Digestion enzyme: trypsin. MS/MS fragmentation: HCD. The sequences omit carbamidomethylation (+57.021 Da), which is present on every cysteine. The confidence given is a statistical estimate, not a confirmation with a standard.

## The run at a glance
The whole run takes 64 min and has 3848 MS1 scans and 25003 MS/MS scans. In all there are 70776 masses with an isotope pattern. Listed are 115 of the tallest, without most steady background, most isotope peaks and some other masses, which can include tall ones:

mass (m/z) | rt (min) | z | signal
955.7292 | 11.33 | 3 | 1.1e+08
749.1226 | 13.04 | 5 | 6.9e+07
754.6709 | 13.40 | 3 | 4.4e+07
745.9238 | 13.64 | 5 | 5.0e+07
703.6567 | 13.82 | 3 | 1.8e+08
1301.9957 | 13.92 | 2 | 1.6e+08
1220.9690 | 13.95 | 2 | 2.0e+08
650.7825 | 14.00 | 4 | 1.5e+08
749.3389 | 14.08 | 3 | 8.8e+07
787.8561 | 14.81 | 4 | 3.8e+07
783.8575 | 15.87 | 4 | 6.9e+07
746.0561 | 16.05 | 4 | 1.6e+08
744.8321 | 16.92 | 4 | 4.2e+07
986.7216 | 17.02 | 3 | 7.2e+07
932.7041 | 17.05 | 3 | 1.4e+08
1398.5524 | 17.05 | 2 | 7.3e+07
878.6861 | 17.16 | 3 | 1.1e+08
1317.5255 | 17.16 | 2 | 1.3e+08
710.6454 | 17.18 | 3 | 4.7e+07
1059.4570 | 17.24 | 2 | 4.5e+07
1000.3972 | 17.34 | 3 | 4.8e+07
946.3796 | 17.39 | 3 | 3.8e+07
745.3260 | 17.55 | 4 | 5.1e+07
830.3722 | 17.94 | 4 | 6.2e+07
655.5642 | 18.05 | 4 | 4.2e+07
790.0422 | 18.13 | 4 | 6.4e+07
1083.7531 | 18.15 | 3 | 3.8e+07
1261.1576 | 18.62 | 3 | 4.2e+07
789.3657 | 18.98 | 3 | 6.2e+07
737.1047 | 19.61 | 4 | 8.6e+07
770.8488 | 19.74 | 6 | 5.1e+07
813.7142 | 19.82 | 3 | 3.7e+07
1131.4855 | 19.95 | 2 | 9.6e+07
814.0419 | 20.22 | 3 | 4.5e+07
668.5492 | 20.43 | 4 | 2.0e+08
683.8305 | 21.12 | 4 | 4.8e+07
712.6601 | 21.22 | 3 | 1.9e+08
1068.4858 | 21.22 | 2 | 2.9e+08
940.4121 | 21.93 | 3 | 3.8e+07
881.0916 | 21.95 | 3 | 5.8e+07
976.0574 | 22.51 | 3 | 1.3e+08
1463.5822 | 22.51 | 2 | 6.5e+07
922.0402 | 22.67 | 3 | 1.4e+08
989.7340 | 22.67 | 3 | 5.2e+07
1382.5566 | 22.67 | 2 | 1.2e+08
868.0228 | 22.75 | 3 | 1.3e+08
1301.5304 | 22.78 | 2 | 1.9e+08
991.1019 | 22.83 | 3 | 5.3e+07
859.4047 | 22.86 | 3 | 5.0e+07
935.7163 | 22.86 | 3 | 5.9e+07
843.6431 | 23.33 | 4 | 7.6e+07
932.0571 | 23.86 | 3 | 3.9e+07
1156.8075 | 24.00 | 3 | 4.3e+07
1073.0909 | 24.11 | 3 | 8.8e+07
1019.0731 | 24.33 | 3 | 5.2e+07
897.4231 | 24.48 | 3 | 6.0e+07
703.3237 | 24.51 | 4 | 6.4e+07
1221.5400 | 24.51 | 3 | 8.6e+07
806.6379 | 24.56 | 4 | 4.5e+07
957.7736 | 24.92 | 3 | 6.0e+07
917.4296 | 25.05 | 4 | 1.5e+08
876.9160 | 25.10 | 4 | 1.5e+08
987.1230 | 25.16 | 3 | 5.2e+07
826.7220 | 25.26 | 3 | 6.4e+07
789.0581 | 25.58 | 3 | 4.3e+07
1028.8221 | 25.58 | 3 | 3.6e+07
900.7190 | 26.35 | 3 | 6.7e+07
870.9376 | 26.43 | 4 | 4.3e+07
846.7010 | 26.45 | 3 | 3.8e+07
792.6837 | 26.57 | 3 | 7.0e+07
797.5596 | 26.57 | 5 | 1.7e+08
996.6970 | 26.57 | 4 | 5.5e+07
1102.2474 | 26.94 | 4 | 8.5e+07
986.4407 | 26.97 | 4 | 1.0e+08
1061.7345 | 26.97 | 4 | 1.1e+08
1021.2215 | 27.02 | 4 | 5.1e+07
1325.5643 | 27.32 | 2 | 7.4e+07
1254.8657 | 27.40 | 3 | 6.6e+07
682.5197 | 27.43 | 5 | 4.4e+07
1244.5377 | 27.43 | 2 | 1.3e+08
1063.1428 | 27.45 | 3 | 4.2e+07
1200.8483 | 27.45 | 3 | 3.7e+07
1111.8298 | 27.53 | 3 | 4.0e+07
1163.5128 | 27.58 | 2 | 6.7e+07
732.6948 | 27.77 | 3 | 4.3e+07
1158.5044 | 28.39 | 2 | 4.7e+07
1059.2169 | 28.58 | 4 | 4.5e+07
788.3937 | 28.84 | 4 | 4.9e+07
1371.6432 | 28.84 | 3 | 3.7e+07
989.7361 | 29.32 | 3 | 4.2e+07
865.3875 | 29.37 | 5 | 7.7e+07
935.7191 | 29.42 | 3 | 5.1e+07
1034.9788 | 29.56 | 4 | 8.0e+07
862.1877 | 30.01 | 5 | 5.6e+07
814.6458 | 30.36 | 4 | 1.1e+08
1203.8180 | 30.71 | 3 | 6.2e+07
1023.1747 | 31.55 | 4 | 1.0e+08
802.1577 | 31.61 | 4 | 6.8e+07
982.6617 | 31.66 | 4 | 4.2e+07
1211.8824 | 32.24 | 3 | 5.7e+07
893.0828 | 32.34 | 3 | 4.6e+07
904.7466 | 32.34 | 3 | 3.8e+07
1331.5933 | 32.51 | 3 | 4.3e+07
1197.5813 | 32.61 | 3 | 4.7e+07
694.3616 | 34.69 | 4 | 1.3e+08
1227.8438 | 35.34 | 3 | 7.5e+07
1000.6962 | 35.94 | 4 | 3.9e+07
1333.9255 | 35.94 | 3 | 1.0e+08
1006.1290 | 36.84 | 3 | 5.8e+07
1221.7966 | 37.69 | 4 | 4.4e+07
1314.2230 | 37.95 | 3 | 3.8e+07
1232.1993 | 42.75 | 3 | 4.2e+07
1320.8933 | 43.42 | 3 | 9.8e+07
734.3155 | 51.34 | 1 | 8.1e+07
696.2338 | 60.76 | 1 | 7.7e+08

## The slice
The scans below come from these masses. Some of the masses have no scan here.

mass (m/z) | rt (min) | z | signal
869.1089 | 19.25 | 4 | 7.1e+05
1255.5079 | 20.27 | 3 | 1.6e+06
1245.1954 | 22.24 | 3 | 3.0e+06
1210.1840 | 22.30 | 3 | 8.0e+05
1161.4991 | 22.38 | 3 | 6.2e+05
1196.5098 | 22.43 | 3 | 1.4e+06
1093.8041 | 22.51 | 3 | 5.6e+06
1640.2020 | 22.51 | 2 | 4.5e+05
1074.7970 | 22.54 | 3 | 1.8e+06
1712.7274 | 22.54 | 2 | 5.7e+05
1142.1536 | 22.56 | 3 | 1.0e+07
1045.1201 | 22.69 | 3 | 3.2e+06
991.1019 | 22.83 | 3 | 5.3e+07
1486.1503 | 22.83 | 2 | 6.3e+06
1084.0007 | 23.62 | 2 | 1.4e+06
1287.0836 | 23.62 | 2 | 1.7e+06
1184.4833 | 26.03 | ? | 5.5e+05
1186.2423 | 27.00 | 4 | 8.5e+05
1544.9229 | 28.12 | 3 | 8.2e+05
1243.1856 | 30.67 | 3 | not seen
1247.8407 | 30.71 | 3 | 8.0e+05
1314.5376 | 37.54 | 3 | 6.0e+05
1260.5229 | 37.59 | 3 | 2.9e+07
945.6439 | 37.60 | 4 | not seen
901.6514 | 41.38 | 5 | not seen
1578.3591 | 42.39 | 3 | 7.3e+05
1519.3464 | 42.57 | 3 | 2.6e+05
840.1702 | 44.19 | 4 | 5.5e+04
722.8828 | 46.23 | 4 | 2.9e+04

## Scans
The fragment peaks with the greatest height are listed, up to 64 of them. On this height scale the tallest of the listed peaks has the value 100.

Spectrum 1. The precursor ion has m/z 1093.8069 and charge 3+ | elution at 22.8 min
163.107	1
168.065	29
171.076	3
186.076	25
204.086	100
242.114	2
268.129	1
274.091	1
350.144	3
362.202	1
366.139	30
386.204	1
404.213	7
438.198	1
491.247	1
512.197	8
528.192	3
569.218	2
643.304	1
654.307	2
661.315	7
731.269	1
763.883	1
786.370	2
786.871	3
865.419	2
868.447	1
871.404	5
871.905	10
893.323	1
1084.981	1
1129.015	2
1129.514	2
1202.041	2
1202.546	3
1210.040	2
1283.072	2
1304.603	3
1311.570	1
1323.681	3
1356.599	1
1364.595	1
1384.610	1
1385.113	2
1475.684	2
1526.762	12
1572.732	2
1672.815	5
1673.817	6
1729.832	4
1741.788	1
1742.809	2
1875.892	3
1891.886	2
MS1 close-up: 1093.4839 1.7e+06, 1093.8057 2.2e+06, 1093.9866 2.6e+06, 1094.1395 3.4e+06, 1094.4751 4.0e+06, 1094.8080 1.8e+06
Likeliest peptide: IVNETLYENTK carrying about 1956 Da of N-glycan of unsettled composition - 90%
Fragment matches:
163.107	1	unassigned
168.065	29	HexNAc-2H2O
171.076	3	unassigned
186.076	25	HexNAc-H2O
204.086	100	HexNAc
242.114	2	unassigned
268.129	1	unassigned
274.091	1	unassigned
350.144	3	unassigned
362.202	1	y3
366.139	30	HexHexNAc
386.204	1	unassigned
404.213	7	unassigned
438.198	1	unassigned
491.247	1	y4
512.197	8	HexHexNAcFuc
528.192	3	Hex2HexNAc
569.218	2	unassigned
643.304	1	unassigned
654.307	2	y5
661.315	7	unassigned
731.269	1	unassigned
763.883	1	Y1^2+
786.370	2	unassigned
786.871	3	unassigned
865.419	2	Y2^2+
868.447	1	y7
871.404	5	unassigned
871.905	10	unassigned
893.323	1	unassigned
1084.981	1	unassigned
1129.015	2	unassigned
1129.514	2	unassigned
1202.041	2	unassigned
1202.546	3	unassigned
1210.040	2	unassigned
1283.072	2	unassigned
1304.603	3	unassigned
1311.570	1	unassigned
1323.681	3	Y0
1356.599	1	unassigned
1364.595	1	unassigned
1384.610	1	unassigned
1385.113	2	unassigned
1475.684	2	unassigned
1526.762	12	Y1
1572.732	2	unassigned
1672.815	5	Y1+Fuc
1673.817	6	Y1+Fuc isotope
1729.832	4	Y2
1741.788	1	unassigned
1742.809	2	unassigned
1875.892	3	Y2+Fuc
1891.886	2	Y3

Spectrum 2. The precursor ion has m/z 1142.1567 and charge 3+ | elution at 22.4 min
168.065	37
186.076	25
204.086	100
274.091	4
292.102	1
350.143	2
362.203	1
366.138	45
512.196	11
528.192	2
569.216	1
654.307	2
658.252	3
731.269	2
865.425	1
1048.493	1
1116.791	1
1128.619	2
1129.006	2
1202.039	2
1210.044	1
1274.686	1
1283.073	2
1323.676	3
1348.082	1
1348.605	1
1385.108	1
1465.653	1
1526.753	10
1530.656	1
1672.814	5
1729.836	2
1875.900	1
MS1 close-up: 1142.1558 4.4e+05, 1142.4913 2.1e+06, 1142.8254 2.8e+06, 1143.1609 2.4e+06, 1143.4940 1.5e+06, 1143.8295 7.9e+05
Likeliest peptide: IVN(+2100.76)ETLYENTK - 90%
Fragment matches:
168.065	37	HexNAc-2H2O
186.076	25	HexNAc-H2O
204.086	100	HexNAc
274.091	4	NeuAc-H2O
292.102	1	NeuAc
350.143	2	unassigned
362.203	1	y3
366.138	45	HexHexNAc
512.196	11	HexHexNAcFuc
528.192	2	Hex2HexNAc
569.216	1	unassigned
654.307	2	y5
658.252	3	unassigned
731.269	2	unassigned
865.425	1	Y2^2+
1048.493	1	unassigned
1116.791	1	unassigned
1128.619	2	unassigned
1129.006	2	unassigned
1202.039	2	unassigned
1210.044	1	unassigned
1274.686	1	unassigned
1283.073	2	unassigned
1323.676	3	Y0
1348.082	1	unassigned
1348.605	1	unassigned
1385.108	1	unassigned
1465.653	1	unassigned
1526.753	10	Y1
1530.656	1	unassigned
1672.814	5	Y1+Fuc
1729.836	2	Y2
1875.900	1	Y2+Fuc

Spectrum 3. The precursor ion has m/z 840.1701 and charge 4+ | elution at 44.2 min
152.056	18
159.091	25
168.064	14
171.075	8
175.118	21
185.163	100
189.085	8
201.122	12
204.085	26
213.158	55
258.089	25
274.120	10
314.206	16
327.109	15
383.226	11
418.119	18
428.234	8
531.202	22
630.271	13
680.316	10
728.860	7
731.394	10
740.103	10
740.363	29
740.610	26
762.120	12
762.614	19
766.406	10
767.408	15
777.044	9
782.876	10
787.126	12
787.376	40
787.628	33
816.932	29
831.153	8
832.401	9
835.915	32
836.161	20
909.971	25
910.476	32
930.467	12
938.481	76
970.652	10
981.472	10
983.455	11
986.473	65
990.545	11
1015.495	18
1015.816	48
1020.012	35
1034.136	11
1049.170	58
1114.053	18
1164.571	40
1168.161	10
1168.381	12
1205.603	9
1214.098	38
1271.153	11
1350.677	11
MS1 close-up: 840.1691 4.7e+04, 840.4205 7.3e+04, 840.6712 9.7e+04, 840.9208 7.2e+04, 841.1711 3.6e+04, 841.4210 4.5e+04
Likeliest peptide: LVTSPCCIVTSTYGWTANMERIMKAQALR - 90%
Fragment matches:
152.056	18	unassigned
159.091	25	imm W
168.064	14	unassigned
171.075	8	TS-H2O internal
175.118	21	y1
185.163	100	a2
189.085	8	TS internal
201.122	12	VT internal
204.085	26	unassigned
213.158	55	b2
258.089	25	PC internal
274.120	10	CI internal
314.206	16	b3
327.109	15	unassigned
383.226	11	b4-H2O
418.119	18	PCC internal
428.234	8	unassigned
531.202	22	PCCI internal
630.271	13	PCCIV internal
680.316	10	unassigned
728.860	7	unassigned
731.394	10	unassigned
740.103	10	unassigned
740.363	29	unassigned
740.610	26	unassigned
762.120	12	unassigned
762.614	19	unassigned
766.406	10	y13^2+
767.408	15	unassigned
777.044	9	unassigned
782.876	10	unassigned
787.126	12	y27^4+
787.376	40	y27^4+ isotope
787.628	33	y27^4+ 2nd isotope
816.932	29	y14^2+
831.153	8	unassigned
832.401	9	unassigned
835.915	32	prec-NH3^4+
836.161	20	prec-NH3^4+ isotope
909.971	25	y15^2+
910.476	32	y15^2+ isotope
930.467	12	unassigned
938.481	76	y16^2+
970.652	10	unassigned
981.472	10	unassigned
983.455	11	unassigned
986.473	65	y25^3+
990.545	11	unassigned
1015.495	18	unassigned
1015.816	48	unassigned
1020.012	35	y17^2+
1034.136	11	unassigned
1049.170	58	y27^3+
1114.053	18	y19^2+
1164.571	40	y20^2+
1168.161	10	unassigned
1168.381	12	unassigned
1205.603	9	y21-NH3^2+
1214.098	38	unassigned
1271.153	11	unassigned
1350.677	11	y23^2+

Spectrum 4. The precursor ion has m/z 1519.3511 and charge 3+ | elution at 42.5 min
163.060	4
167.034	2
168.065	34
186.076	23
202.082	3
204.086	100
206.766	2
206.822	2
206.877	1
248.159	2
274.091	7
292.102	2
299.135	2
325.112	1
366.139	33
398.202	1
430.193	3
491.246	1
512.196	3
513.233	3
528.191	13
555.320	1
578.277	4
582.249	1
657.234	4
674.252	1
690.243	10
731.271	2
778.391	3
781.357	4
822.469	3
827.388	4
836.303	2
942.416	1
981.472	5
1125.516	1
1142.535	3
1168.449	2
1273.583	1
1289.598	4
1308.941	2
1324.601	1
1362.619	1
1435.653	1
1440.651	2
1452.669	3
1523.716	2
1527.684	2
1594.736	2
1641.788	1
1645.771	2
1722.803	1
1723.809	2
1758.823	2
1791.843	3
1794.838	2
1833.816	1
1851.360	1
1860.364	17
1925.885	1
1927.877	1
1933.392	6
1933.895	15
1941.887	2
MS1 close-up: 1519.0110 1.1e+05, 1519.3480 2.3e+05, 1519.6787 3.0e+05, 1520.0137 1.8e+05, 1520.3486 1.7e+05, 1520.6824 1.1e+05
Likeliest peptide: SNLDPSNVDSLFYAAQASQALSGCEISISNETK, glycosylated (about 1038 Da of glycan, composition uncertain), taking the precursor as the M+1 isotope peak - 90%
Fragment matches:
163.060	4	unassigned
167.034	2	unassigned
168.065	34	HexNAc-2H2O
186.076	23	HexNAc-H2O
202.082	3	b2
204.086	100	HexNAc
206.766	2	unassigned
206.822	2	unassigned
206.877	1	unassigned
248.159	2	y2
274.091	7	unassigned
292.102	2	unassigned
299.135	2	PSN internal
325.112	1	unassigned
366.139	33	HexHexNAc
398.202	1	PSNV internal
430.193	3	b4
491.246	1	y4
512.196	3	HexHexNAcFuc
513.233	3	PSNVD internal
528.191	13	Hex2HexNAc
555.320	1	unassigned
578.277	4	y5
582.249	1	unassigned
657.234	4	unassigned
674.252	1	unassigned
690.243	10	unassigned
731.271	2	unassigned
778.391	3	y7
781.357	4	unassigned
822.469	3	unassigned
827.388	4	b8
836.303	2	unassigned
942.416	1	b9
981.472	5	unassigned
1125.516	1	b11-NH3
1142.535	3	b11
1168.449	2	unassigned
1273.583	1	unassigned
1289.598	4	b12
1308.941	2	unassigned
1324.601	1	y12
1362.619	1	unassigned
1435.653	1	b13-NH3
1440.651	2	unassigned
1452.669	3	b13
1523.716	2	b14
1527.684	2	unassigned
1594.736	2	b15
1641.788	1	unassigned
1645.771	2	unassigned
1722.803	1	b16
1723.809	2	y16
1758.823	2	Y0^2+
1791.843	3	unassigned
1794.838	2	y17
1833.816	1	unassigned
1851.360	1	unassigned
1860.364	17	Y1^2+
1925.885	1	unassigned
1927.877	1	unassigned
1933.392	6	Y1+Fuc^2+
1933.895	15	Y1+Fuc^2+ isotope
1941.887	2	unassigned

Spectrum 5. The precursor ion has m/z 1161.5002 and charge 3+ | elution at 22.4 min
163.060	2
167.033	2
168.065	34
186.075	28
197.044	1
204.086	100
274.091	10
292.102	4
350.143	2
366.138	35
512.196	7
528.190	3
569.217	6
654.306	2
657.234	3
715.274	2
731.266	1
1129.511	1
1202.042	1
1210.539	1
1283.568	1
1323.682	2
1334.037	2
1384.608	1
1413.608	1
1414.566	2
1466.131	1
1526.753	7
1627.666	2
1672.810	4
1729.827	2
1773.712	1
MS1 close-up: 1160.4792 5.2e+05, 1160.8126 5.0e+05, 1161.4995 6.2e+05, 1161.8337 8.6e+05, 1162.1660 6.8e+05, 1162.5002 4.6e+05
Likeliest peptide: no confident match

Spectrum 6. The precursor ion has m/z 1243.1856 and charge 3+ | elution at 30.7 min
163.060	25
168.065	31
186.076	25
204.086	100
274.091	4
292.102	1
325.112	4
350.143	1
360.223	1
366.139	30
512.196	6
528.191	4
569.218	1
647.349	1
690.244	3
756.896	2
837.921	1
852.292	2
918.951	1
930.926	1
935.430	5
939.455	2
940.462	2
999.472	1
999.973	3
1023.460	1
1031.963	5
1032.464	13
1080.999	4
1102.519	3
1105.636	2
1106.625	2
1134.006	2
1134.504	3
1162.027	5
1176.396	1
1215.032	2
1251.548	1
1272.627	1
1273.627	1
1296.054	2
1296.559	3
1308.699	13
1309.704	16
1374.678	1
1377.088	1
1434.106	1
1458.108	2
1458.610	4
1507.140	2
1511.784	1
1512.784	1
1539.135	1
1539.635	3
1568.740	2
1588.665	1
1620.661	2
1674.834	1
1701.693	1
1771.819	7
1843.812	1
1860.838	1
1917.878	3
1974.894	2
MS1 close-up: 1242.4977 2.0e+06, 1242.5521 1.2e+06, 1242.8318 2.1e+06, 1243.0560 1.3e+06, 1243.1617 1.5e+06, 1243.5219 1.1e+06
Likeliest peptide: unidentified

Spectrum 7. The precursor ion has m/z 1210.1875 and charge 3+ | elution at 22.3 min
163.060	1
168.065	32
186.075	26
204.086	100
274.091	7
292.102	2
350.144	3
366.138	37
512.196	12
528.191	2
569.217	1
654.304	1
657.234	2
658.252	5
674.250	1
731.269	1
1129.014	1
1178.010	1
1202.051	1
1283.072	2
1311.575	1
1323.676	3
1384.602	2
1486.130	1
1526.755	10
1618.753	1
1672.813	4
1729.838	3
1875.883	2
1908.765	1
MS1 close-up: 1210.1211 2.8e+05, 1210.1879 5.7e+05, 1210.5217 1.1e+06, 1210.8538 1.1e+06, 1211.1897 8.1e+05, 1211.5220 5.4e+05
Likeliest peptide: unidentified

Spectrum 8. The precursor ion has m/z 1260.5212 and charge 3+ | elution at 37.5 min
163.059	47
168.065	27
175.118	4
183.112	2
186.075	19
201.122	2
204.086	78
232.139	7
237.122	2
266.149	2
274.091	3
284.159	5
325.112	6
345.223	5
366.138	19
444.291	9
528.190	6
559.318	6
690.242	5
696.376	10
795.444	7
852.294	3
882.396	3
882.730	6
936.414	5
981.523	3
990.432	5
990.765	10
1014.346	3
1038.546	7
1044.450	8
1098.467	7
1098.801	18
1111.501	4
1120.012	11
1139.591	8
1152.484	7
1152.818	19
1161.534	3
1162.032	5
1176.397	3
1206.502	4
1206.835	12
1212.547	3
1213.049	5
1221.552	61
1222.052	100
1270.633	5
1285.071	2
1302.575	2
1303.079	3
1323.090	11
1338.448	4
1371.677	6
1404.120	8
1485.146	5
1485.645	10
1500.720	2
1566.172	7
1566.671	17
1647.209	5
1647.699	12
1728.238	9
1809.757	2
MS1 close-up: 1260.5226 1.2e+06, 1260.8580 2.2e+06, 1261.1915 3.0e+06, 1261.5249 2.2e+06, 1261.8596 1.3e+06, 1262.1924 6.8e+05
Likeliest peptide: VTTYCN(+1540.53)ETMTGWVHDVLGR - 90%
Fragment matches:
163.059	47	unassigned
168.065	27	HexNAc-2H2O
175.118	4	y1
183.112	2	b2-H2O
186.075	19	HexNAc-H2O
201.122	2	b2
204.086	78	HexNAc
232.139	7	y2
237.122	2	unassigned
266.149	2	unassigned
274.091	3	unassigned
284.159	5	b3-H2O
325.112	6	unassigned
345.223	5	y3
366.138	19	HexHexNAc
444.291	9	y4
528.190	6	Hex2HexNAc
559.318	6	y5
690.242	5	unassigned
696.376	10	y6
795.444	7	y7
852.294	3	unassigned
882.396	3	Y2^3+
882.730	6	Y2^3+ isotope
936.414	5	Y3^3+
981.523	3	y8
990.432	5	Y4^3+
990.765	10	Y4^3+ isotope
1014.346	3	unassigned
1038.546	7	y9
1044.450	8	Y5^3+
1098.467	7	unassigned
1098.801	18	unassigned
1111.501	4	unassigned
1120.012	11	Y0^2+
1139.591	8	y10
1152.484	7	unassigned
1152.818	19	unassigned
1161.534	3	unassigned
1162.032	5	unassigned
1176.397	3	unassigned
1206.502	4	unassigned
1206.835	12	unassigned
1212.547	3	unassigned
1213.049	5	unassigned
1221.552	61	Y1^2+
1222.052	100	Y1^2+ isotope
1270.633	5	y11
1285.071	2	unassigned
1302.575	2	unassigned
1303.079	3	unassigned
1323.090	11	Y2^2+
1338.448	4	unassigned
1371.677	6	y12
1404.120	8	Y3^2+
1485.146	5	Y4^2+
1485.645	10	Y4^2+ isotope
1500.720	2	y13
1566.172	7	Y5^2+
1566.671	17	Y5^2+ isotope
1647.209	5	unassigned
1647.699	12	unassigned
1728.238	9	unassigned
1809.757	2	unassigned

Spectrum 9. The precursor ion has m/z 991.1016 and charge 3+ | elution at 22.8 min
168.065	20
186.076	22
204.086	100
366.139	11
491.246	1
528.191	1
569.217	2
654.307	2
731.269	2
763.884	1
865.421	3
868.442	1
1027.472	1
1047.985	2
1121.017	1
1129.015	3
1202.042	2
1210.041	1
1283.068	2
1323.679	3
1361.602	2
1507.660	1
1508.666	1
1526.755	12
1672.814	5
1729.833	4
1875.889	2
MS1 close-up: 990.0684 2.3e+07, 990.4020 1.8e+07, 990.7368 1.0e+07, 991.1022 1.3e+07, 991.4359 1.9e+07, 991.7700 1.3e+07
Likeliest peptide: IVN(+1647.61)ETLYENTK - 90%
Fragment matches:
168.065	20	HexNAc-2H2O
186.076	22	HexNAc-H2O
204.086	100	HexNAc
366.139	11	HexHexNAc
491.246	1	y4
528.191	1	Hex2HexNAc
569.217	2	unassigned
654.307	2	y5
731.269	2	unassigned
763.884	1	Y1^2+
865.421	3	Y2^2+
868.442	1	y7
1027.472	1	Y4^2+
1047.985	2	unassigned
1121.017	1	unassigned
1129.015	3	unassigned
1202.042	2	unassigned
1210.041	1	unassigned
1283.068	2	unassigned
1323.679	3	Y0
1361.602	2	unassigned
1507.660	1	unassigned
1508.666	1	unassigned
1526.755	12	Y1
1672.814	5	Y1+Fuc
1729.833	4	Y2
1875.889	2	Y2+Fuc

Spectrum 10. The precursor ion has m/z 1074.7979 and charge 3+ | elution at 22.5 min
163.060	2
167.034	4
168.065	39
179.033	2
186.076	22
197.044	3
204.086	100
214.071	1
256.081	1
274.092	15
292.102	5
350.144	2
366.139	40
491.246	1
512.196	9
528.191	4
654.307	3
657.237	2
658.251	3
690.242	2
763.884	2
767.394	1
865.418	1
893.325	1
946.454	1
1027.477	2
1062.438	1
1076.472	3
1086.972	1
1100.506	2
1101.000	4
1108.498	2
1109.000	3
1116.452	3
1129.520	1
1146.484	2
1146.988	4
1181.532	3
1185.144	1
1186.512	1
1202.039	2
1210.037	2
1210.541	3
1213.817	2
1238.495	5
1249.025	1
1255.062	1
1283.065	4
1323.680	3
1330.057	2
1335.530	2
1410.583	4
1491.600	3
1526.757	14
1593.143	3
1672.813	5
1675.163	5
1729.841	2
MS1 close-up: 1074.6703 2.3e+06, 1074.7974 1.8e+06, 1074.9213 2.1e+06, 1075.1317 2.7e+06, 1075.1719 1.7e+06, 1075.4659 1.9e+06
Likeliest peptide: IVN(+1897.68)ETLYENTK as its M+1 isotope - 90%
Fragment matches:
163.060	2	unassigned
167.034	4	unassigned
168.065	39	HexNAc-2H2O
179.033	2	unassigned
186.076	22	HexNAc-H2O
197.044	3	unassigned
204.086	100	HexNAc
214.071	1	unassigned
256.081	1	unassigned
274.092	15	NeuAc-H2O
292.102	5	NeuAc
350.144	2	unassigned
366.139	40	HexHexNAc
491.246	1	y4
512.196	9	HexHexNAcFuc
528.191	4	Hex2HexNAc
654.307	3	y5
657.237	2	HexHexNAcNeuAc
658.251	3	unassigned
690.242	2	unassigned
763.884	2	Y1^2+
767.394	1	y6
865.418	1	Y2^2+
893.325	1	unassigned
946.454	1	Y3^2+
1027.477	2	Y4^2+
1062.438	1	unassigned
1076.472	3	unassigned
1086.972	1	unassigned
1100.506	2	unassigned
1101.000	4	unassigned
1108.498	2	Y5^2+
1109.000	3	Y5^2+ isotope
1116.452	3	unassigned
1129.520	1	unassigned
1146.484	2	unassigned
1146.988	4	unassigned
1181.532	3	unassigned
1185.144	1	unassigned
1186.512	1	unassigned
1202.039	2	unassigned
1210.037	2	unassigned
1210.541	3	unassigned
1213.817	2	unassigned
1238.495	5	unassigned
1249.025	1	unassigned
1255.062	1	unassigned
1283.065	4	unassigned
1323.680	3	Y0
1330.057	2	unassigned
1335.530	2	unassigned
1410.583	4	unassigned
1491.600	3	unassigned
1526.757	14	Y1
1593.143	3	unassigned
1672.813	5	Y1+Fuc
1675.163	5	unassigned
1729.841	2	Y2

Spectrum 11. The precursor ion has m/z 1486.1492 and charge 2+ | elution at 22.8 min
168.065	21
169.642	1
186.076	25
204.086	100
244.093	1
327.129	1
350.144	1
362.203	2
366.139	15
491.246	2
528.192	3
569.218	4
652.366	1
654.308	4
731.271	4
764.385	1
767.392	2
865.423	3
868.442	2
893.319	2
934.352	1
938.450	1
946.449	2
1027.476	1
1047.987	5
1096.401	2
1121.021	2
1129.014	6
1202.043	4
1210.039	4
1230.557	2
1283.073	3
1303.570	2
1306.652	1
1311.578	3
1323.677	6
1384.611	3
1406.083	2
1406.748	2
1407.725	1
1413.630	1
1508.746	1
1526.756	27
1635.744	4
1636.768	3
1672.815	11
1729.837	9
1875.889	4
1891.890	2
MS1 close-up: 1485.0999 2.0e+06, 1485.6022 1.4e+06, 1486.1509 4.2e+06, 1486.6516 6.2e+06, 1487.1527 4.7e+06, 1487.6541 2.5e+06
Likeliest peptide: IVN(+1647.61)ETLYENTK - 90%
Fragment matches:
168.065	21	HexNAc-2H2O
169.642	1	unassigned
186.076	25	HexNAc-H2O
204.086	100	HexNAc
244.093	1	NE internal
327.129	1	unassigned
350.144	1	unassigned
362.203	2	y3
366.139	15	HexHexNAc
491.246	2	y4
528.192	3	Hex2HexNAc
569.218	4	unassigned
652.366	1	b6-H2O
654.308	4	y5
731.271	4	unassigned
764.385	1	unassigned
767.392	2	y6
865.423	3	Y2^2+
868.442	2	y7
893.319	2	unassigned
934.352	1	unassigned
938.450	1	Y2+Fuc^2+
946.449	2	Y3^2+
1027.476	1	Y4^2+
1047.987	5	unassigned
1096.401	2	unassigned
1121.021	2	unassigned
1129.014	6	unassigned
1202.043	4	unassigned
1210.039	4	unassigned
1230.557	2	unassigned
1283.073	3	unassigned
1303.570	2	unassigned
1306.652	1	unassigned
1311.578	3	unassigned
1323.677	6	Y0
1384.611	3	unassigned
1406.083	2	unassigned
1406.748	2	unassigned
1407.725	1	unassigned
1413.630	1	unassigned
1508.746	1	unassigned
1526.756	27	Y1
1635.744	4	unassigned
1636.768	3	unassigned
1672.815	11	Y1+Fuc
1729.837	9	Y2
1875.889	4	Y2+Fuc
1891.890	2	Y3

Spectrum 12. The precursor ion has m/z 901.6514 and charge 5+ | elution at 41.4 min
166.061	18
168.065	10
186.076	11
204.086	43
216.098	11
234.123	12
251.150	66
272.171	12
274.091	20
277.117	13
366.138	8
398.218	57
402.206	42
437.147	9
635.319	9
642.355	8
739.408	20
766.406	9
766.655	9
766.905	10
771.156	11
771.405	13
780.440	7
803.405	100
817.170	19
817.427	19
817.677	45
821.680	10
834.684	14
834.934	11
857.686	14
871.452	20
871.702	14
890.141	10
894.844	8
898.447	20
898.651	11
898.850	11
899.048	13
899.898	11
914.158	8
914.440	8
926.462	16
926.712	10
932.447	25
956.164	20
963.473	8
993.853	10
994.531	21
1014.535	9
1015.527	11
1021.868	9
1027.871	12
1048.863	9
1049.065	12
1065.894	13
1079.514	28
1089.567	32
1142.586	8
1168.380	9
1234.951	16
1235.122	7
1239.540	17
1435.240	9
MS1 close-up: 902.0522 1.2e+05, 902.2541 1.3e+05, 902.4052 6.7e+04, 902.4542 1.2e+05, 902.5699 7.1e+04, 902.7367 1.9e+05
Likeliest peptide: IHFPLATYAPVISAEKAYHEQLSVAEITNACFEPANQM(+15.99)VK - 90%
Fragment matches:
166.061	18	unassigned
168.065	10	unassigned
186.076	11	unassigned
204.086	43	unassigned
216.098	11	unassigned
234.123	12	unassigned
251.150	66	b2
272.171	12	unassigned
274.091	20	unassigned
277.117	13	unassigned
366.138	8	unassigned
398.218	57	b3
402.206	42	y7^2+
437.147	9	CFE internal
635.319	9	y5
642.355	8	y6-CH4SO
739.408	20	y7-CH4SO
766.406	9	unassigned
766.655	9	unassigned
766.905	10	unassigned
771.156	11	unassigned
771.405	13	unassigned
780.440	7	b7
803.405	100	y7
817.170	19	unassigned
817.427	19	unassigned
817.677	45	unassigned
821.680	10	unassigned
834.684	14	unassigned
834.934	11	unassigned
857.686	14	unassigned
871.452	20	unassigned
871.702	14	unassigned
890.141	10	unassigned
894.844	8	unassigned
898.447	20	unassigned
898.651	11	unassigned
898.850	11	unassigned
899.048	13	unassigned
899.898	11	unassigned
914.158	8	unassigned
914.440	8	y8-H2O
926.462	16	unassigned
926.712	10	unassigned
932.447	25	y8
956.164	20	b26^3+
963.473	8	unassigned
993.853	10	b27^3+
994.531	21	unassigned
1014.535	9	b9
1015.527	11	unassigned
1021.868	9	unassigned
1027.871	12	unassigned
1048.863	9	unassigned
1049.065	12	unassigned
1065.894	13	unassigned
1079.514	28	y9
1089.567	32	unassigned
1142.586	8	b31^3+
1168.380	9	unassigned
1234.951	16	unassigned
1235.122	7	unassigned
1239.540	17	y10
1435.240	9	unassigned

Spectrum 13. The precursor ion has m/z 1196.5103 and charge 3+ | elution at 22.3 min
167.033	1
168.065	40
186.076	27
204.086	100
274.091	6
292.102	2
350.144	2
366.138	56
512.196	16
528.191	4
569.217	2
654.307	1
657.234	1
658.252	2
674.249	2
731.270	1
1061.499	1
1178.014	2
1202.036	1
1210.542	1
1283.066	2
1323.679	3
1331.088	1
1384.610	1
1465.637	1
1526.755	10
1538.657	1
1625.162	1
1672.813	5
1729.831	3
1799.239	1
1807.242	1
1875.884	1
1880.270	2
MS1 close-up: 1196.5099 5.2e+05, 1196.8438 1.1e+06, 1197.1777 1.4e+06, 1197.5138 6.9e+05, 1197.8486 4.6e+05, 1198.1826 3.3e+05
Likeliest peptide: no peptide assigned

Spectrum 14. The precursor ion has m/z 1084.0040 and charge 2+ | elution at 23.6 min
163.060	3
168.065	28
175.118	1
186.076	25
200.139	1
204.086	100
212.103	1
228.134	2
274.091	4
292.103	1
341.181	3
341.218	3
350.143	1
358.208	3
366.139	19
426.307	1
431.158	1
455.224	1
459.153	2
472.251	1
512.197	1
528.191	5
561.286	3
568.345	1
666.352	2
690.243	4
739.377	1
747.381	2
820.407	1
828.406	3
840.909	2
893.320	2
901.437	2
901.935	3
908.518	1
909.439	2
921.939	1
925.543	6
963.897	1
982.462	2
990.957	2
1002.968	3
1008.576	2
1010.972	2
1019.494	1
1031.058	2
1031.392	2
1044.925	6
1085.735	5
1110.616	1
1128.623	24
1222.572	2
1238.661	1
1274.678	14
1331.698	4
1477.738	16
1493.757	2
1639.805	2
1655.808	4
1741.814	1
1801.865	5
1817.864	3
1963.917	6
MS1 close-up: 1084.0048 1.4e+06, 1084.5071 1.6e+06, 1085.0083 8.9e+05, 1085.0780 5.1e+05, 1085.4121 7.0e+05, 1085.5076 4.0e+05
Likeliest peptide: LLNINPNK plus an N-glycan near 1241 Da; its composition is open - 90%
Fragment matches:
163.060	3	unassigned
168.065	28	HexNAc-2H2O
175.118	1	unassigned
186.076	25	HexNAc-H2O
200.139	1	LN-CO internal
204.086	100	HexNAc
212.103	1	NP internal
228.134	2	LN internal
274.091	4	unassigned
292.103	1	unassigned
341.181	3	y3-NH3
341.218	3	b3
350.143	1	unassigned
358.208	3	y3
366.139	19	HexHexNAc
426.307	1	unassigned
431.158	1	unassigned
455.224	1	y4-NH3
459.153	2	unassigned
472.251	1	y4
512.197	1	HexHexNAcFuc
528.191	5	Hex2HexNAc
561.286	3	unassigned
568.345	1	b5
666.352	2	Y2^2+
690.243	4	unassigned
739.377	1	Y2+Fuc^2+
747.381	2	Y3^2+
820.407	1	unassigned
828.406	3	Y4^2+
840.909	2	unassigned
893.320	2	unassigned
901.437	2	unassigned
901.935	3	unassigned
908.518	1	unassigned
909.439	2	Y5^2+
921.939	1	unassigned
925.543	6	Y0
963.897	1	unassigned
982.462	2	unassigned
990.957	2	unassigned
1002.968	3	unassigned
1008.576	2	unassigned
1010.972	2	unassigned
1019.494	1	unassigned
1031.058	2	unassigned
1031.392	2	unassigned
1044.925	6	unassigned
1085.735	5	unassigned
1110.616	1	unassigned
1128.623	24	Y1
1222.572	2	unassigned
1238.661	1	unassigned
1274.678	14	Y1+Fuc
1331.698	4	Y2
1477.738	16	Y2+Fuc
1493.757	2	Y3
1639.805	2	unassigned
1655.808	4	Y4
1741.814	1	unassigned
1801.865	5	unassigned
1817.864	3	Y5
1963.917	6	unassigned

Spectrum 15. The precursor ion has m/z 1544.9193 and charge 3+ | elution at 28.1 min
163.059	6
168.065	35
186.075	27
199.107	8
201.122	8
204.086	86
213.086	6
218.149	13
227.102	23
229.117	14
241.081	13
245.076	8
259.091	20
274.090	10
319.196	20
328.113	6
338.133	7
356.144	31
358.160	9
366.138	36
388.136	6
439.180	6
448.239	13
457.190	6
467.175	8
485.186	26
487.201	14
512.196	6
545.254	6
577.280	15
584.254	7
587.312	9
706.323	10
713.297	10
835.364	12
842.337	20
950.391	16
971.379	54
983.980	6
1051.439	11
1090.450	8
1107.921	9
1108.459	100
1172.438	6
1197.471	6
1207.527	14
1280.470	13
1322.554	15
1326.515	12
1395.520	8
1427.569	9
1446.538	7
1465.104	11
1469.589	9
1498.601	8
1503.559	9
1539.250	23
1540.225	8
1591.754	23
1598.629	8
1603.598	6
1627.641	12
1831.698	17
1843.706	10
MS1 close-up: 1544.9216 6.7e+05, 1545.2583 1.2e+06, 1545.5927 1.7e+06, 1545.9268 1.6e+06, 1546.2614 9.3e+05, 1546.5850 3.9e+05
Likeliest peptide: VEEEPEEEPEETAEDTTEDTEQDEDEEM(+15.99)DVGTDEEEETAK - 99%
Fragment matches:
163.059	6	unassigned
168.065	35	unassigned
186.075	27	unassigned
199.107	8	EP-CO internal
201.122	8	a2
204.086	86	unassigned
213.086	6	unassigned
218.149	13	y2
227.102	23	EP internal
229.117	14	b2
241.081	13	EE-H2O internal
245.076	8	ED internal
259.091	20	EE internal
274.090	10	unassigned
319.196	20	y3
328.113	6	unassigned
338.133	7	EEP-H2O internal
356.144	31	EEP internal
358.160	9	b3
366.138	36	unassigned
388.136	6	EEE internal
439.180	6	unassigned
448.239	13	y4
457.190	6	PEET internal
467.175	8	unassigned
485.186	26	EEEP internal
487.201	14	b4
512.196	6	unassigned
545.254	6	unassigned
577.280	15	y5
584.254	7	b5
587.312	9	unassigned
706.323	10	y6
713.297	10	b6
835.364	12	y7
842.337	20	b7
950.391	16	y8
971.379	54	b8
983.980	6	unassigned
1051.439	11	y9
1090.450	8	y10-H2O
1107.921	9	y19^2+
1108.459	100	y10
1172.438	6	y20^2+
1197.471	6	b10
1207.527	14	y11
1280.470	13	y22^2+
1322.554	15	y12
1326.515	12	b11
1395.520	8	y24^2+
1427.569	9	b12
1446.538	7	unassigned
1465.104	11	unassigned
1469.589	9	y13
1498.601	8	b13
1503.559	9	y26^2+
1539.250	23	prec-NH3^3+
1540.225	8	unassigned
1591.754	23	unassigned
1598.629	8	y14
1603.598	6	y28^2+
1627.641	12	b14
1831.698	17	y32^2+
1843.706	10	b16

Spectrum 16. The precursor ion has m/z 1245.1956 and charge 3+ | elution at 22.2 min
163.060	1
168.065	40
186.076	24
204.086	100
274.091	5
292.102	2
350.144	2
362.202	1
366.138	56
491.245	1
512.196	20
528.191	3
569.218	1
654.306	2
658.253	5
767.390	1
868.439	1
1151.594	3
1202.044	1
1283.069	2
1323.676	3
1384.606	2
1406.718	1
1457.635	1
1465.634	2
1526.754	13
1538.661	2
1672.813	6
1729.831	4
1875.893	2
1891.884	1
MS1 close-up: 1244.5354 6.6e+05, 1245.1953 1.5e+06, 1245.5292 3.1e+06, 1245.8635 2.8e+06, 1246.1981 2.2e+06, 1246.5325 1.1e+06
Likeliest peptide: IVNETLYENTK, glycosylated (about 2409 Da of glycan, composition uncertain), taking the precursor as the M+1 isotope peak - 90%
Fragment matches:
163.060	1	unassigned
168.065	40	HexNAc-2H2O
186.076	24	HexNAc-H2O
204.086	100	HexNAc
274.091	5	NeuAc-H2O
292.102	2	NeuAc
350.144	2	unassigned
362.202	1	y3
366.138	56	HexHexNAc
491.245	1	y4
512.196	20	HexHexNAcFuc
528.191	3	Hex2HexNAc
569.218	1	unassigned
654.306	2	y5
658.253	5	unassigned
767.390	1	y6
868.439	1	y7
1151.594	3	unassigned
1202.044	1	unassigned
1283.069	2	unassigned
1323.676	3	Y0
1384.606	2	unassigned
1406.718	1	unassigned
1457.635	1	unassigned
1465.634	2	unassigned
1526.754	13	Y1
1538.661	2	unassigned
1672.813	6	Y1+Fuc
1729.831	4	Y2
1875.893	2	Y2+Fuc
1891.884	1	Y3

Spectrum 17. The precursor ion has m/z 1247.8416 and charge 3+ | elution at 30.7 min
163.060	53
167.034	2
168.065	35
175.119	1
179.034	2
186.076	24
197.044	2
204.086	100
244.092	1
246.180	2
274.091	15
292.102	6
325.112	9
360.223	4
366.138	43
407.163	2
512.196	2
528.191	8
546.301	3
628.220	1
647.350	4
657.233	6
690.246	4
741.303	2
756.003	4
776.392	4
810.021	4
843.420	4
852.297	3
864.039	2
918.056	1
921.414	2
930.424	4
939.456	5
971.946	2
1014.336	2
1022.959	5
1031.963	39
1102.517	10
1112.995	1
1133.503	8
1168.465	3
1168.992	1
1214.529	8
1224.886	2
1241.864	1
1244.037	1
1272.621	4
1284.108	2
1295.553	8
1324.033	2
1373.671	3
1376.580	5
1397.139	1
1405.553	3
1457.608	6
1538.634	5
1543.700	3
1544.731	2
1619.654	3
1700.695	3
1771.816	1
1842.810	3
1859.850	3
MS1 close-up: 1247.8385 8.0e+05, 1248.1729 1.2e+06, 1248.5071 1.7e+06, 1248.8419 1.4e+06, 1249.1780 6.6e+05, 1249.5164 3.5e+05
Likeliest peptide: QDNETGIYYETWNVK, glycosylated (about 1882 Da of glycan, composition uncertain) - 90%
Fragment matches:
163.060	53	unassigned
167.034	2	unassigned
168.065	35	HexNAc-2H2O
175.119	1	unassigned
179.034	2	unassigned
186.076	24	HexNAc-H2O
197.044	2	unassigned
204.086	100	HexNAc
244.092	1	b2
246.180	2	y2
274.091	15	NeuAc-H2O
292.102	6	NeuAc
325.112	9	unassigned
360.223	4	y3
366.138	43	HexHexNAc
407.163	2	unassigned
512.196	2	HexHexNAcFuc
528.191	8	Hex2HexNAc
546.301	3	y4
628.220	1	b6-NH3
647.350	4	y5
657.233	6	HexHexNAcNeuAc
690.246	4	unassigned
741.303	2	b7-NH3
756.003	4	Y2^3+
776.392	4	y6
810.021	4	Y3^3+
843.420	4	unassigned
852.297	3	unassigned
864.039	2	Y4^3+
918.056	1	Y5^3+
921.414	2	unassigned
930.424	4	Y0^2+
939.456	5	y7
971.946	2	unassigned
1014.336	2	unassigned
1022.959	5	unassigned
1031.963	39	Y1^2+
1102.517	10	y8
1112.995	1	unassigned
1133.503	8	Y2^2+
1168.465	3	unassigned
1168.992	1	unassigned
1214.529	8	Y3^2+
1224.886	2	unassigned
1241.864	1	unassigned
1244.037	1	unassigned
1272.621	4	y10
1284.108	2	unassigned
1295.553	8	Y4^2+
1324.033	2	unassigned
1373.671	3	y11
1376.580	5	Y5^2+
1397.139	1	unassigned
1405.553	3	unassigned
1457.608	6	unassigned
1538.634	5	unassigned
1543.700	3	unassigned
1544.731	2	unassigned
1619.654	3	unassigned
1700.695	3	unassigned
1771.816	1	unassigned
1842.810	3	unassigned
1859.850	3	Y0

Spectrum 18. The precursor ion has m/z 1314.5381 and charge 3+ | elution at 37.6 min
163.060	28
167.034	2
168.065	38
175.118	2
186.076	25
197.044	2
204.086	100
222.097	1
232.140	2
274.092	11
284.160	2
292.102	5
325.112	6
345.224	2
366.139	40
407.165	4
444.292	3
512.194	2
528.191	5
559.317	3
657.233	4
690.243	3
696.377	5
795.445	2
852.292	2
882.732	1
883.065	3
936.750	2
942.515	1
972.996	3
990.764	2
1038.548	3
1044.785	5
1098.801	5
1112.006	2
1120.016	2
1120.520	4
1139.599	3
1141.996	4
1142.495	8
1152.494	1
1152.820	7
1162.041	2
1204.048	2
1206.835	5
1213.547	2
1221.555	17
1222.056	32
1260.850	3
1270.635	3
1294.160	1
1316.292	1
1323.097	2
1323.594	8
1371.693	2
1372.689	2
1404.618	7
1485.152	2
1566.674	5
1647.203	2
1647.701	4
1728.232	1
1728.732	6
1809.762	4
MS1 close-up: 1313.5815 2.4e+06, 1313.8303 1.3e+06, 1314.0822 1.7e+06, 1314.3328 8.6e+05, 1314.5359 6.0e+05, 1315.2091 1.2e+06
Likeliest peptide: VTTYCNETMTGWVHDVLGR with an N-glycan of about 1703 Da, composition not settled - 90%
Fragment matches:
163.060	28	unassigned
167.034	2	unassigned
168.065	38	HexNAc-2H2O
175.118	2	y1
186.076	25	HexNAc-H2O
197.044	2	unassigned
204.086	100	HexNAc
222.097	1	unassigned
232.140	2	y2
274.092	11	unassigned
284.160	2	b3-H2O
292.102	5	unassigned
325.112	6	unassigned
345.224	2	y3
366.139	40	HexHexNAc
407.165	4	unassigned
444.292	3	y4
512.194	2	unassigned
528.191	5	Hex2HexNAc
559.317	3	y5
657.233	4	unassigned
690.243	3	unassigned
696.377	5	y6
795.445	2	y7
852.292	2	unassigned
882.732	1	unassigned
883.065	3	unassigned
936.750	2	unassigned
942.515	1	unassigned
972.996	3	unassigned
990.764	2	unassigned
1038.548	3	y9
1044.785	5	unassigned
1098.801	5	unassigned
1112.006	2	unassigned
1120.016	2	Y0^2+
1120.520	4	Y0^2+ isotope
1139.599	3	y10
1141.996	4	unassigned
1142.495	8	unassigned
1152.494	1	unassigned
1152.820	7	unassigned
1162.041	2	unassigned
1204.048	2	unassigned
1206.835	5	unassigned
1213.547	2	unassigned
1221.555	17	Y1^2+
1222.056	32	Y1^2+ isotope
1260.850	3	unassigned
1270.635	3	y11
1294.160	1	unassigned
1316.292	1	unassigned
1323.097	2	Y2^2+
1323.594	8	unassigned
1371.693	2	y12
1372.689	2	y12 isotope
1404.618	7	unassigned
1485.152	2	Y4^2+
1566.674	5	unassigned
1647.203	2	unassigned
1647.701	4	unassigned
1728.232	1	unassigned
1728.732	6	unassigned
1809.762	4	unassigned

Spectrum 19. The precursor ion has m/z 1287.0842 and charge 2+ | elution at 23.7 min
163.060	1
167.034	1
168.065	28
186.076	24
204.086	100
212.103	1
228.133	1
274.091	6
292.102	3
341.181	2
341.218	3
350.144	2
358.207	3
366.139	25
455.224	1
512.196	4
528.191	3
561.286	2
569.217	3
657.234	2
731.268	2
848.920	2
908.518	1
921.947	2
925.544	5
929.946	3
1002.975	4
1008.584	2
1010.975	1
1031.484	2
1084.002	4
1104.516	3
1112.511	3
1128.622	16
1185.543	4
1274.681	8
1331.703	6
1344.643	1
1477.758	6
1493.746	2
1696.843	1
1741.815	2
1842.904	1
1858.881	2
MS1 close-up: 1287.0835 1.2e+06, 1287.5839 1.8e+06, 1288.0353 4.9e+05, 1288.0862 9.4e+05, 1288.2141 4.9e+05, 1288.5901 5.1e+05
Likeliest peptide: LLNINPNK plus an N-glycan near 1648 Da; its composition is open - 90%
Fragment matches:
163.060	1	unassigned
167.034	1	unassigned
168.065	28	HexNAc-2H2O
186.076	24	HexNAc-H2O
204.086	100	HexNAc
212.103	1	NP internal
228.133	1	LN internal
274.091	6	unassigned
292.102	3	unassigned
341.181	2	y3-NH3
341.218	3	b3
350.144	2	unassigned
358.207	3	y3
366.139	25	HexHexNAc
455.224	1	y4-NH3
512.196	4	HexHexNAcFuc
528.191	3	Hex2HexNAc
561.286	2	unassigned
569.217	3	unassigned
657.234	2	unassigned
731.268	2	unassigned
848.920	2	unassigned
908.518	1	unassigned
921.947	2	unassigned
925.544	5	Y0
929.946	3	unassigned
1002.975	4	unassigned
1008.584	2	unassigned
1010.975	1	unassigned
1031.484	2	unassigned
1084.002	4	unassigned
1104.516	3	unassigned
1112.511	3	unassigned
1128.622	16	Y1
1185.543	4	unassigned
1274.681	8	Y1+Fuc
1331.703	6	Y2
1344.643	1	unassigned
1477.758	6	Y2+Fuc
1493.746	2	Y3
1696.843	1	unassigned
1741.815	2	unassigned
1842.904	1	unassigned
1858.881	2	unassigned

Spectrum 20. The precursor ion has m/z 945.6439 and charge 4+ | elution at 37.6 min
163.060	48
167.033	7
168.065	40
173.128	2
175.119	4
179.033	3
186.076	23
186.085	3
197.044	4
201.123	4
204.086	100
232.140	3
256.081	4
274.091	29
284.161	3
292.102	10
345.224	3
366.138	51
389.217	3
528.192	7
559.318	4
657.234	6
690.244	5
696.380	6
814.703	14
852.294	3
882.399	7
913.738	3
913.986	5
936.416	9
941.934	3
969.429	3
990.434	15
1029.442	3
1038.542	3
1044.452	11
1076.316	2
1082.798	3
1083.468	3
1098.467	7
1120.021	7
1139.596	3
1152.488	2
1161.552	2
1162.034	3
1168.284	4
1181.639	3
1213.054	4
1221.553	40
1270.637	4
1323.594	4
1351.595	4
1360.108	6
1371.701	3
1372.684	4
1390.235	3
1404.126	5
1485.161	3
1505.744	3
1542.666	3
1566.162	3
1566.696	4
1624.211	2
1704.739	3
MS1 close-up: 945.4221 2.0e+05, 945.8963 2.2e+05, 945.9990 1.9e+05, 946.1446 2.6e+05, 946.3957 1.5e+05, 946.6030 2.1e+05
Likeliest peptide: VTTYCNETMTGWVHDVLGR carrying about 1541 Da of N-glycan of unsettled composition - 90%
Fragment matches:
163.060	48	unassigned
167.033	7	unassigned
168.065	40	HexNAc-2H2O
173.128	2	a2
175.119	4	y1
179.033	3	unassigned
186.076	23	HexNAc-H2O
186.085	3	unassigned
197.044	4	unassigned
201.123	4	b2
204.086	100	HexNAc
232.140	3	y2
256.081	4	unassigned
274.091	29	unassigned
284.161	3	b3-H2O
292.102	10	unassigned
345.224	3	y3
366.138	51	HexHexNAc
389.217	3	y7-H2O^2+
528.192	7	Hex2HexNAc
559.318	4	y5
657.234	6	unassigned
690.244	5	unassigned
696.380	6	y6
814.703	14	Y1^3+
852.294	3	unassigned
882.399	7	Y2^3+
913.738	3	unassigned
913.986	5	unassigned
936.416	9	Y3^3+
941.934	3	unassigned
969.429	3	y16^2+
990.434	15	Y4^3+
1029.442	3	unassigned
1038.542	3	y9
1044.452	11	Y5^3+
1076.316	2	unassigned
1082.798	3	unassigned
1083.468	3	unassigned
1098.467	7	unassigned
1120.021	7	Y0^2+
1139.596	3	y10
1152.488	2	unassigned
1161.552	2	unassigned
1162.034	3	unassigned
1168.284	4	unassigned
1181.639	3	unassigned
1213.054	4	unassigned
1221.553	40	Y1^2+
1270.637	4	y11
1323.594	4	unassigned
1351.595	4	unassigned
1360.108	6	unassigned
1371.701	3	y12
1372.684	4	unassigned
1390.235	3	unassigned
1404.126	5	Y3^2+
1485.161	3	Y4^2+
1505.744	3	unassigned
1542.666	3	unassigned
1566.162	3	Y5^2+
1566.696	4	unassigned
1624.211	2	unassigned
1704.739	3	unassigned

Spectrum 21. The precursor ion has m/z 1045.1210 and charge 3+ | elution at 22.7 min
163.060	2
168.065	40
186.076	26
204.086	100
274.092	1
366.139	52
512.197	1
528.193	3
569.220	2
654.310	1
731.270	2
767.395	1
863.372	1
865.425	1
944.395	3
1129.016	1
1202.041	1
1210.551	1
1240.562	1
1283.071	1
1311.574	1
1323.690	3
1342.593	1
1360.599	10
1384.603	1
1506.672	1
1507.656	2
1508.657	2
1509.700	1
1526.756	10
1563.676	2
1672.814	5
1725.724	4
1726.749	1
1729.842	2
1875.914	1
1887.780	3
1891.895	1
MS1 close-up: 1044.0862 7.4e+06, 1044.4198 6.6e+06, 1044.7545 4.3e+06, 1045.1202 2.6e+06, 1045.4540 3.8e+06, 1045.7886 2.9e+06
Likeliest peptide: IVN(+1809.67)ETLYENTK - 90%
Fragment matches:
163.060	2	unassigned
168.065	40	HexNAc-2H2O
186.076	26	HexNAc-H2O
204.086	100	HexNAc
274.092	1	unassigned
366.139	52	HexHexNAc
512.197	1	HexHexNAcFuc
528.193	3	Hex2HexNAc
569.220	2	unassigned
654.310	1	y5
731.270	2	unassigned
767.395	1	y6
863.372	1	unassigned
865.425	1	Y2^2+
944.395	3	unassigned
1129.016	1	unassigned
1202.041	1	unassigned
1210.551	1	unassigned
1240.562	1	unassigned
1283.071	1	unassigned
1311.574	1	unassigned
1323.690	3	Y0
1342.593	1	unassigned
1360.599	10	unassigned
1384.603	1	unassigned
1506.672	1	unassigned
1507.656	2	unassigned
1508.657	2	unassigned
1509.700	1	unassigned
1526.756	10	Y1
1563.676	2	unassigned
1672.814	5	Y1+Fuc
1725.724	4	unassigned
1726.749	1	unassigned
1729.842	2	Y2
1875.914	1	Y2+Fuc
1887.780	3	unassigned
1891.895	1	Y3

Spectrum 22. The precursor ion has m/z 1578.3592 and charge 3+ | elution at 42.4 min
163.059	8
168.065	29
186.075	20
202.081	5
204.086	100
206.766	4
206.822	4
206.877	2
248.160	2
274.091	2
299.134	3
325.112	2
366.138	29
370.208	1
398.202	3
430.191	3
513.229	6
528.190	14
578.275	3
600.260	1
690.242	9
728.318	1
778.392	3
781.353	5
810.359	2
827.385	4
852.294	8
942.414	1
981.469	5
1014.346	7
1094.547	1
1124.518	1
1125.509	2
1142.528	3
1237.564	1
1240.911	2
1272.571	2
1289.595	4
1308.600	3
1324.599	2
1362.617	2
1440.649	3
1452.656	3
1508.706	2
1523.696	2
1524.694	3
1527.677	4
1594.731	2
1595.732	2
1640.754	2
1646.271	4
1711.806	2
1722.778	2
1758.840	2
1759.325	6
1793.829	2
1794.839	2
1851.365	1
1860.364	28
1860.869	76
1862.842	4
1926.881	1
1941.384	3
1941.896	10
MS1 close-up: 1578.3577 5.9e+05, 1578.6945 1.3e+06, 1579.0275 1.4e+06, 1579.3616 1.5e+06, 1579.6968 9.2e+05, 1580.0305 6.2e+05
Likeliest peptide: not identified

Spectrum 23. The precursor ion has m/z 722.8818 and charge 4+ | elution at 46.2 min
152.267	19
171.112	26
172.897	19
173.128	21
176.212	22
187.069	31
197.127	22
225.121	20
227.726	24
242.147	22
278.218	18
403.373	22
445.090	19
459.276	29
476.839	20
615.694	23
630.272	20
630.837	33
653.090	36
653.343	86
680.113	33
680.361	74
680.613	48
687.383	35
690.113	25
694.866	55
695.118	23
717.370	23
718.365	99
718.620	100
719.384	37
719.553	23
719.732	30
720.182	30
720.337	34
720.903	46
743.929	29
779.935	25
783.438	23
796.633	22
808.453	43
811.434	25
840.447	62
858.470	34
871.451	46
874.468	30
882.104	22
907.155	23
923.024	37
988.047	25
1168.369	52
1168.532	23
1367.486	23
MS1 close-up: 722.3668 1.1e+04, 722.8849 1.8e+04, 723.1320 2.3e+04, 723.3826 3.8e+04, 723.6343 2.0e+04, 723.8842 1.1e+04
Likeliest peptide: GGGPTSSEQIMKTGALLLQGFIQDRAGR - 90%
Fragment matches:
152.267	19	unassigned
171.112	26	unassigned
172.897	19	unassigned
173.128	21	unassigned
176.212	22	unassigned
187.069	31	unassigned
197.127	22	unassigned
225.121	20	unassigned
227.726	24	unassigned
242.147	22	GAL internal
278.218	18	unassigned
403.373	22	unassigned
445.090	19	unassigned
459.276	29	y4
476.839	20	unassigned
615.694	23	unassigned
630.272	20	PTSSEQ internal
630.837	33	y11^2+
653.090	36	unassigned
653.343	86	unassigned
680.113	33	y25^4+
680.361	74	y25^4+ isotope
680.613	48	y25^4+ 2nd isotope
687.383	35	y12^2+
690.113	25	unassigned
694.866	55	unassigned
695.118	23	unassigned
717.370	23	unassigned
718.365	99	prec-H2O^4+
718.620	100	prec-NH3^4+
719.384	37	unassigned
719.553	23	unassigned
719.732	30	unassigned
720.182	30	unassigned
720.337	34	unassigned
720.903	46	unassigned
743.929	29	y13^2+
779.935	25	unassigned
783.438	23	unassigned
796.633	22	unassigned
808.453	43	unassigned
811.434	25	y22^3+
840.447	62	y23^3+
858.470	34	y16^2+
871.451	46	b18^2+
874.468	30	unassigned
882.104	22	unassigned
907.155	23	unassigned
923.024	37	unassigned
988.047	25	y18^2+
1168.369	52	unassigned
1168.532	23	unassigned
1367.486	23	unassigned

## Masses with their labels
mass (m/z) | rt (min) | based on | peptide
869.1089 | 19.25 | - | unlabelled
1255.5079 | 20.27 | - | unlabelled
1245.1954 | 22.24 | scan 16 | IVNETLYENTK carrying about 2409 Da of N-glycan of unsettled composition, taking the precursor as the M+1 isotope peak
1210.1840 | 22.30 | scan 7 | unlabelled
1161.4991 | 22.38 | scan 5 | unlabelled
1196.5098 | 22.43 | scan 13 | unlabelled
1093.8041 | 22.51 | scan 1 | IVNETLYENTK carrying about 1956 Da of N-glycan of unsettled composition
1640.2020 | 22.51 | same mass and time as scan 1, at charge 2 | IVNETLYENTK carrying about 1956 Da of N-glycan of unsettled composition
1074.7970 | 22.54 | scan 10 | IVN(+1897.68)ETLYENTK as its M+1 isotope
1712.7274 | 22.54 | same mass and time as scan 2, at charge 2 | IVN(+2100.76)ETLYENTK
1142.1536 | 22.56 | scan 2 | IVN(+2100.76)ETLYENTK
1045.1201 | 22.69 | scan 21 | IVN(+1809.67)ETLYENTK
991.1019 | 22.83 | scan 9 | IVN(+1647.61)ETLYENTK
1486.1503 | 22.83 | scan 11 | IVN(+1647.61)ETLYENTK
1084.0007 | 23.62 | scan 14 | LLNINPNK carrying about 1241 Da of N-glycan of unsettled composition
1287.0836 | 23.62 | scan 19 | LLNINPNK carrying about 1648 Da of N-glycan of unsettled composition
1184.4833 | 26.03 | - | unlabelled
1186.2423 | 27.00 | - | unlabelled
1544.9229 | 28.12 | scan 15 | VEEEPEEEPEETAEDTTEDTEQDEDEEM(+15.99)DVGTDEEEETAK
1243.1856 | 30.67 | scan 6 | unlabelled
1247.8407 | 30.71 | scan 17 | QDNETGIYYETWNVK with an N-glycan of about 1882 Da, composition not settled
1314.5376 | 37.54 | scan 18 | VTTYCNETMTGWVHDVLGR with an N-glycan of about 1703 Da, composition not settled
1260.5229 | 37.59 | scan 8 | VTTYCN(+1540.53)ETMTGWVHDVLGR
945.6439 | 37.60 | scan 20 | VTTYCNETMTGWVHDVLGR, glycosylated (about 1541 Da of glycan, composition uncertain)
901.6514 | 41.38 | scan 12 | IHFPLATYAPVISAEKAYHEQLSVAEITNACFEPANQM(+15.99)VK
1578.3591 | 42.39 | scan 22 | unlabelled
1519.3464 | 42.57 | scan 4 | SNLDPSNVDSLFYAAQASQALSGCEISISNETK, glycosylated (about 1038 Da of glycan, composition uncertain), taking the precursor as the M+1 isotope peak
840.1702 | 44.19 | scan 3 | LVTSPCCIVTSTYGWTANMERIMKAQALR
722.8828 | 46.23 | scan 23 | GGGPTSSEQIMKTGALLLQGFIQDRAGR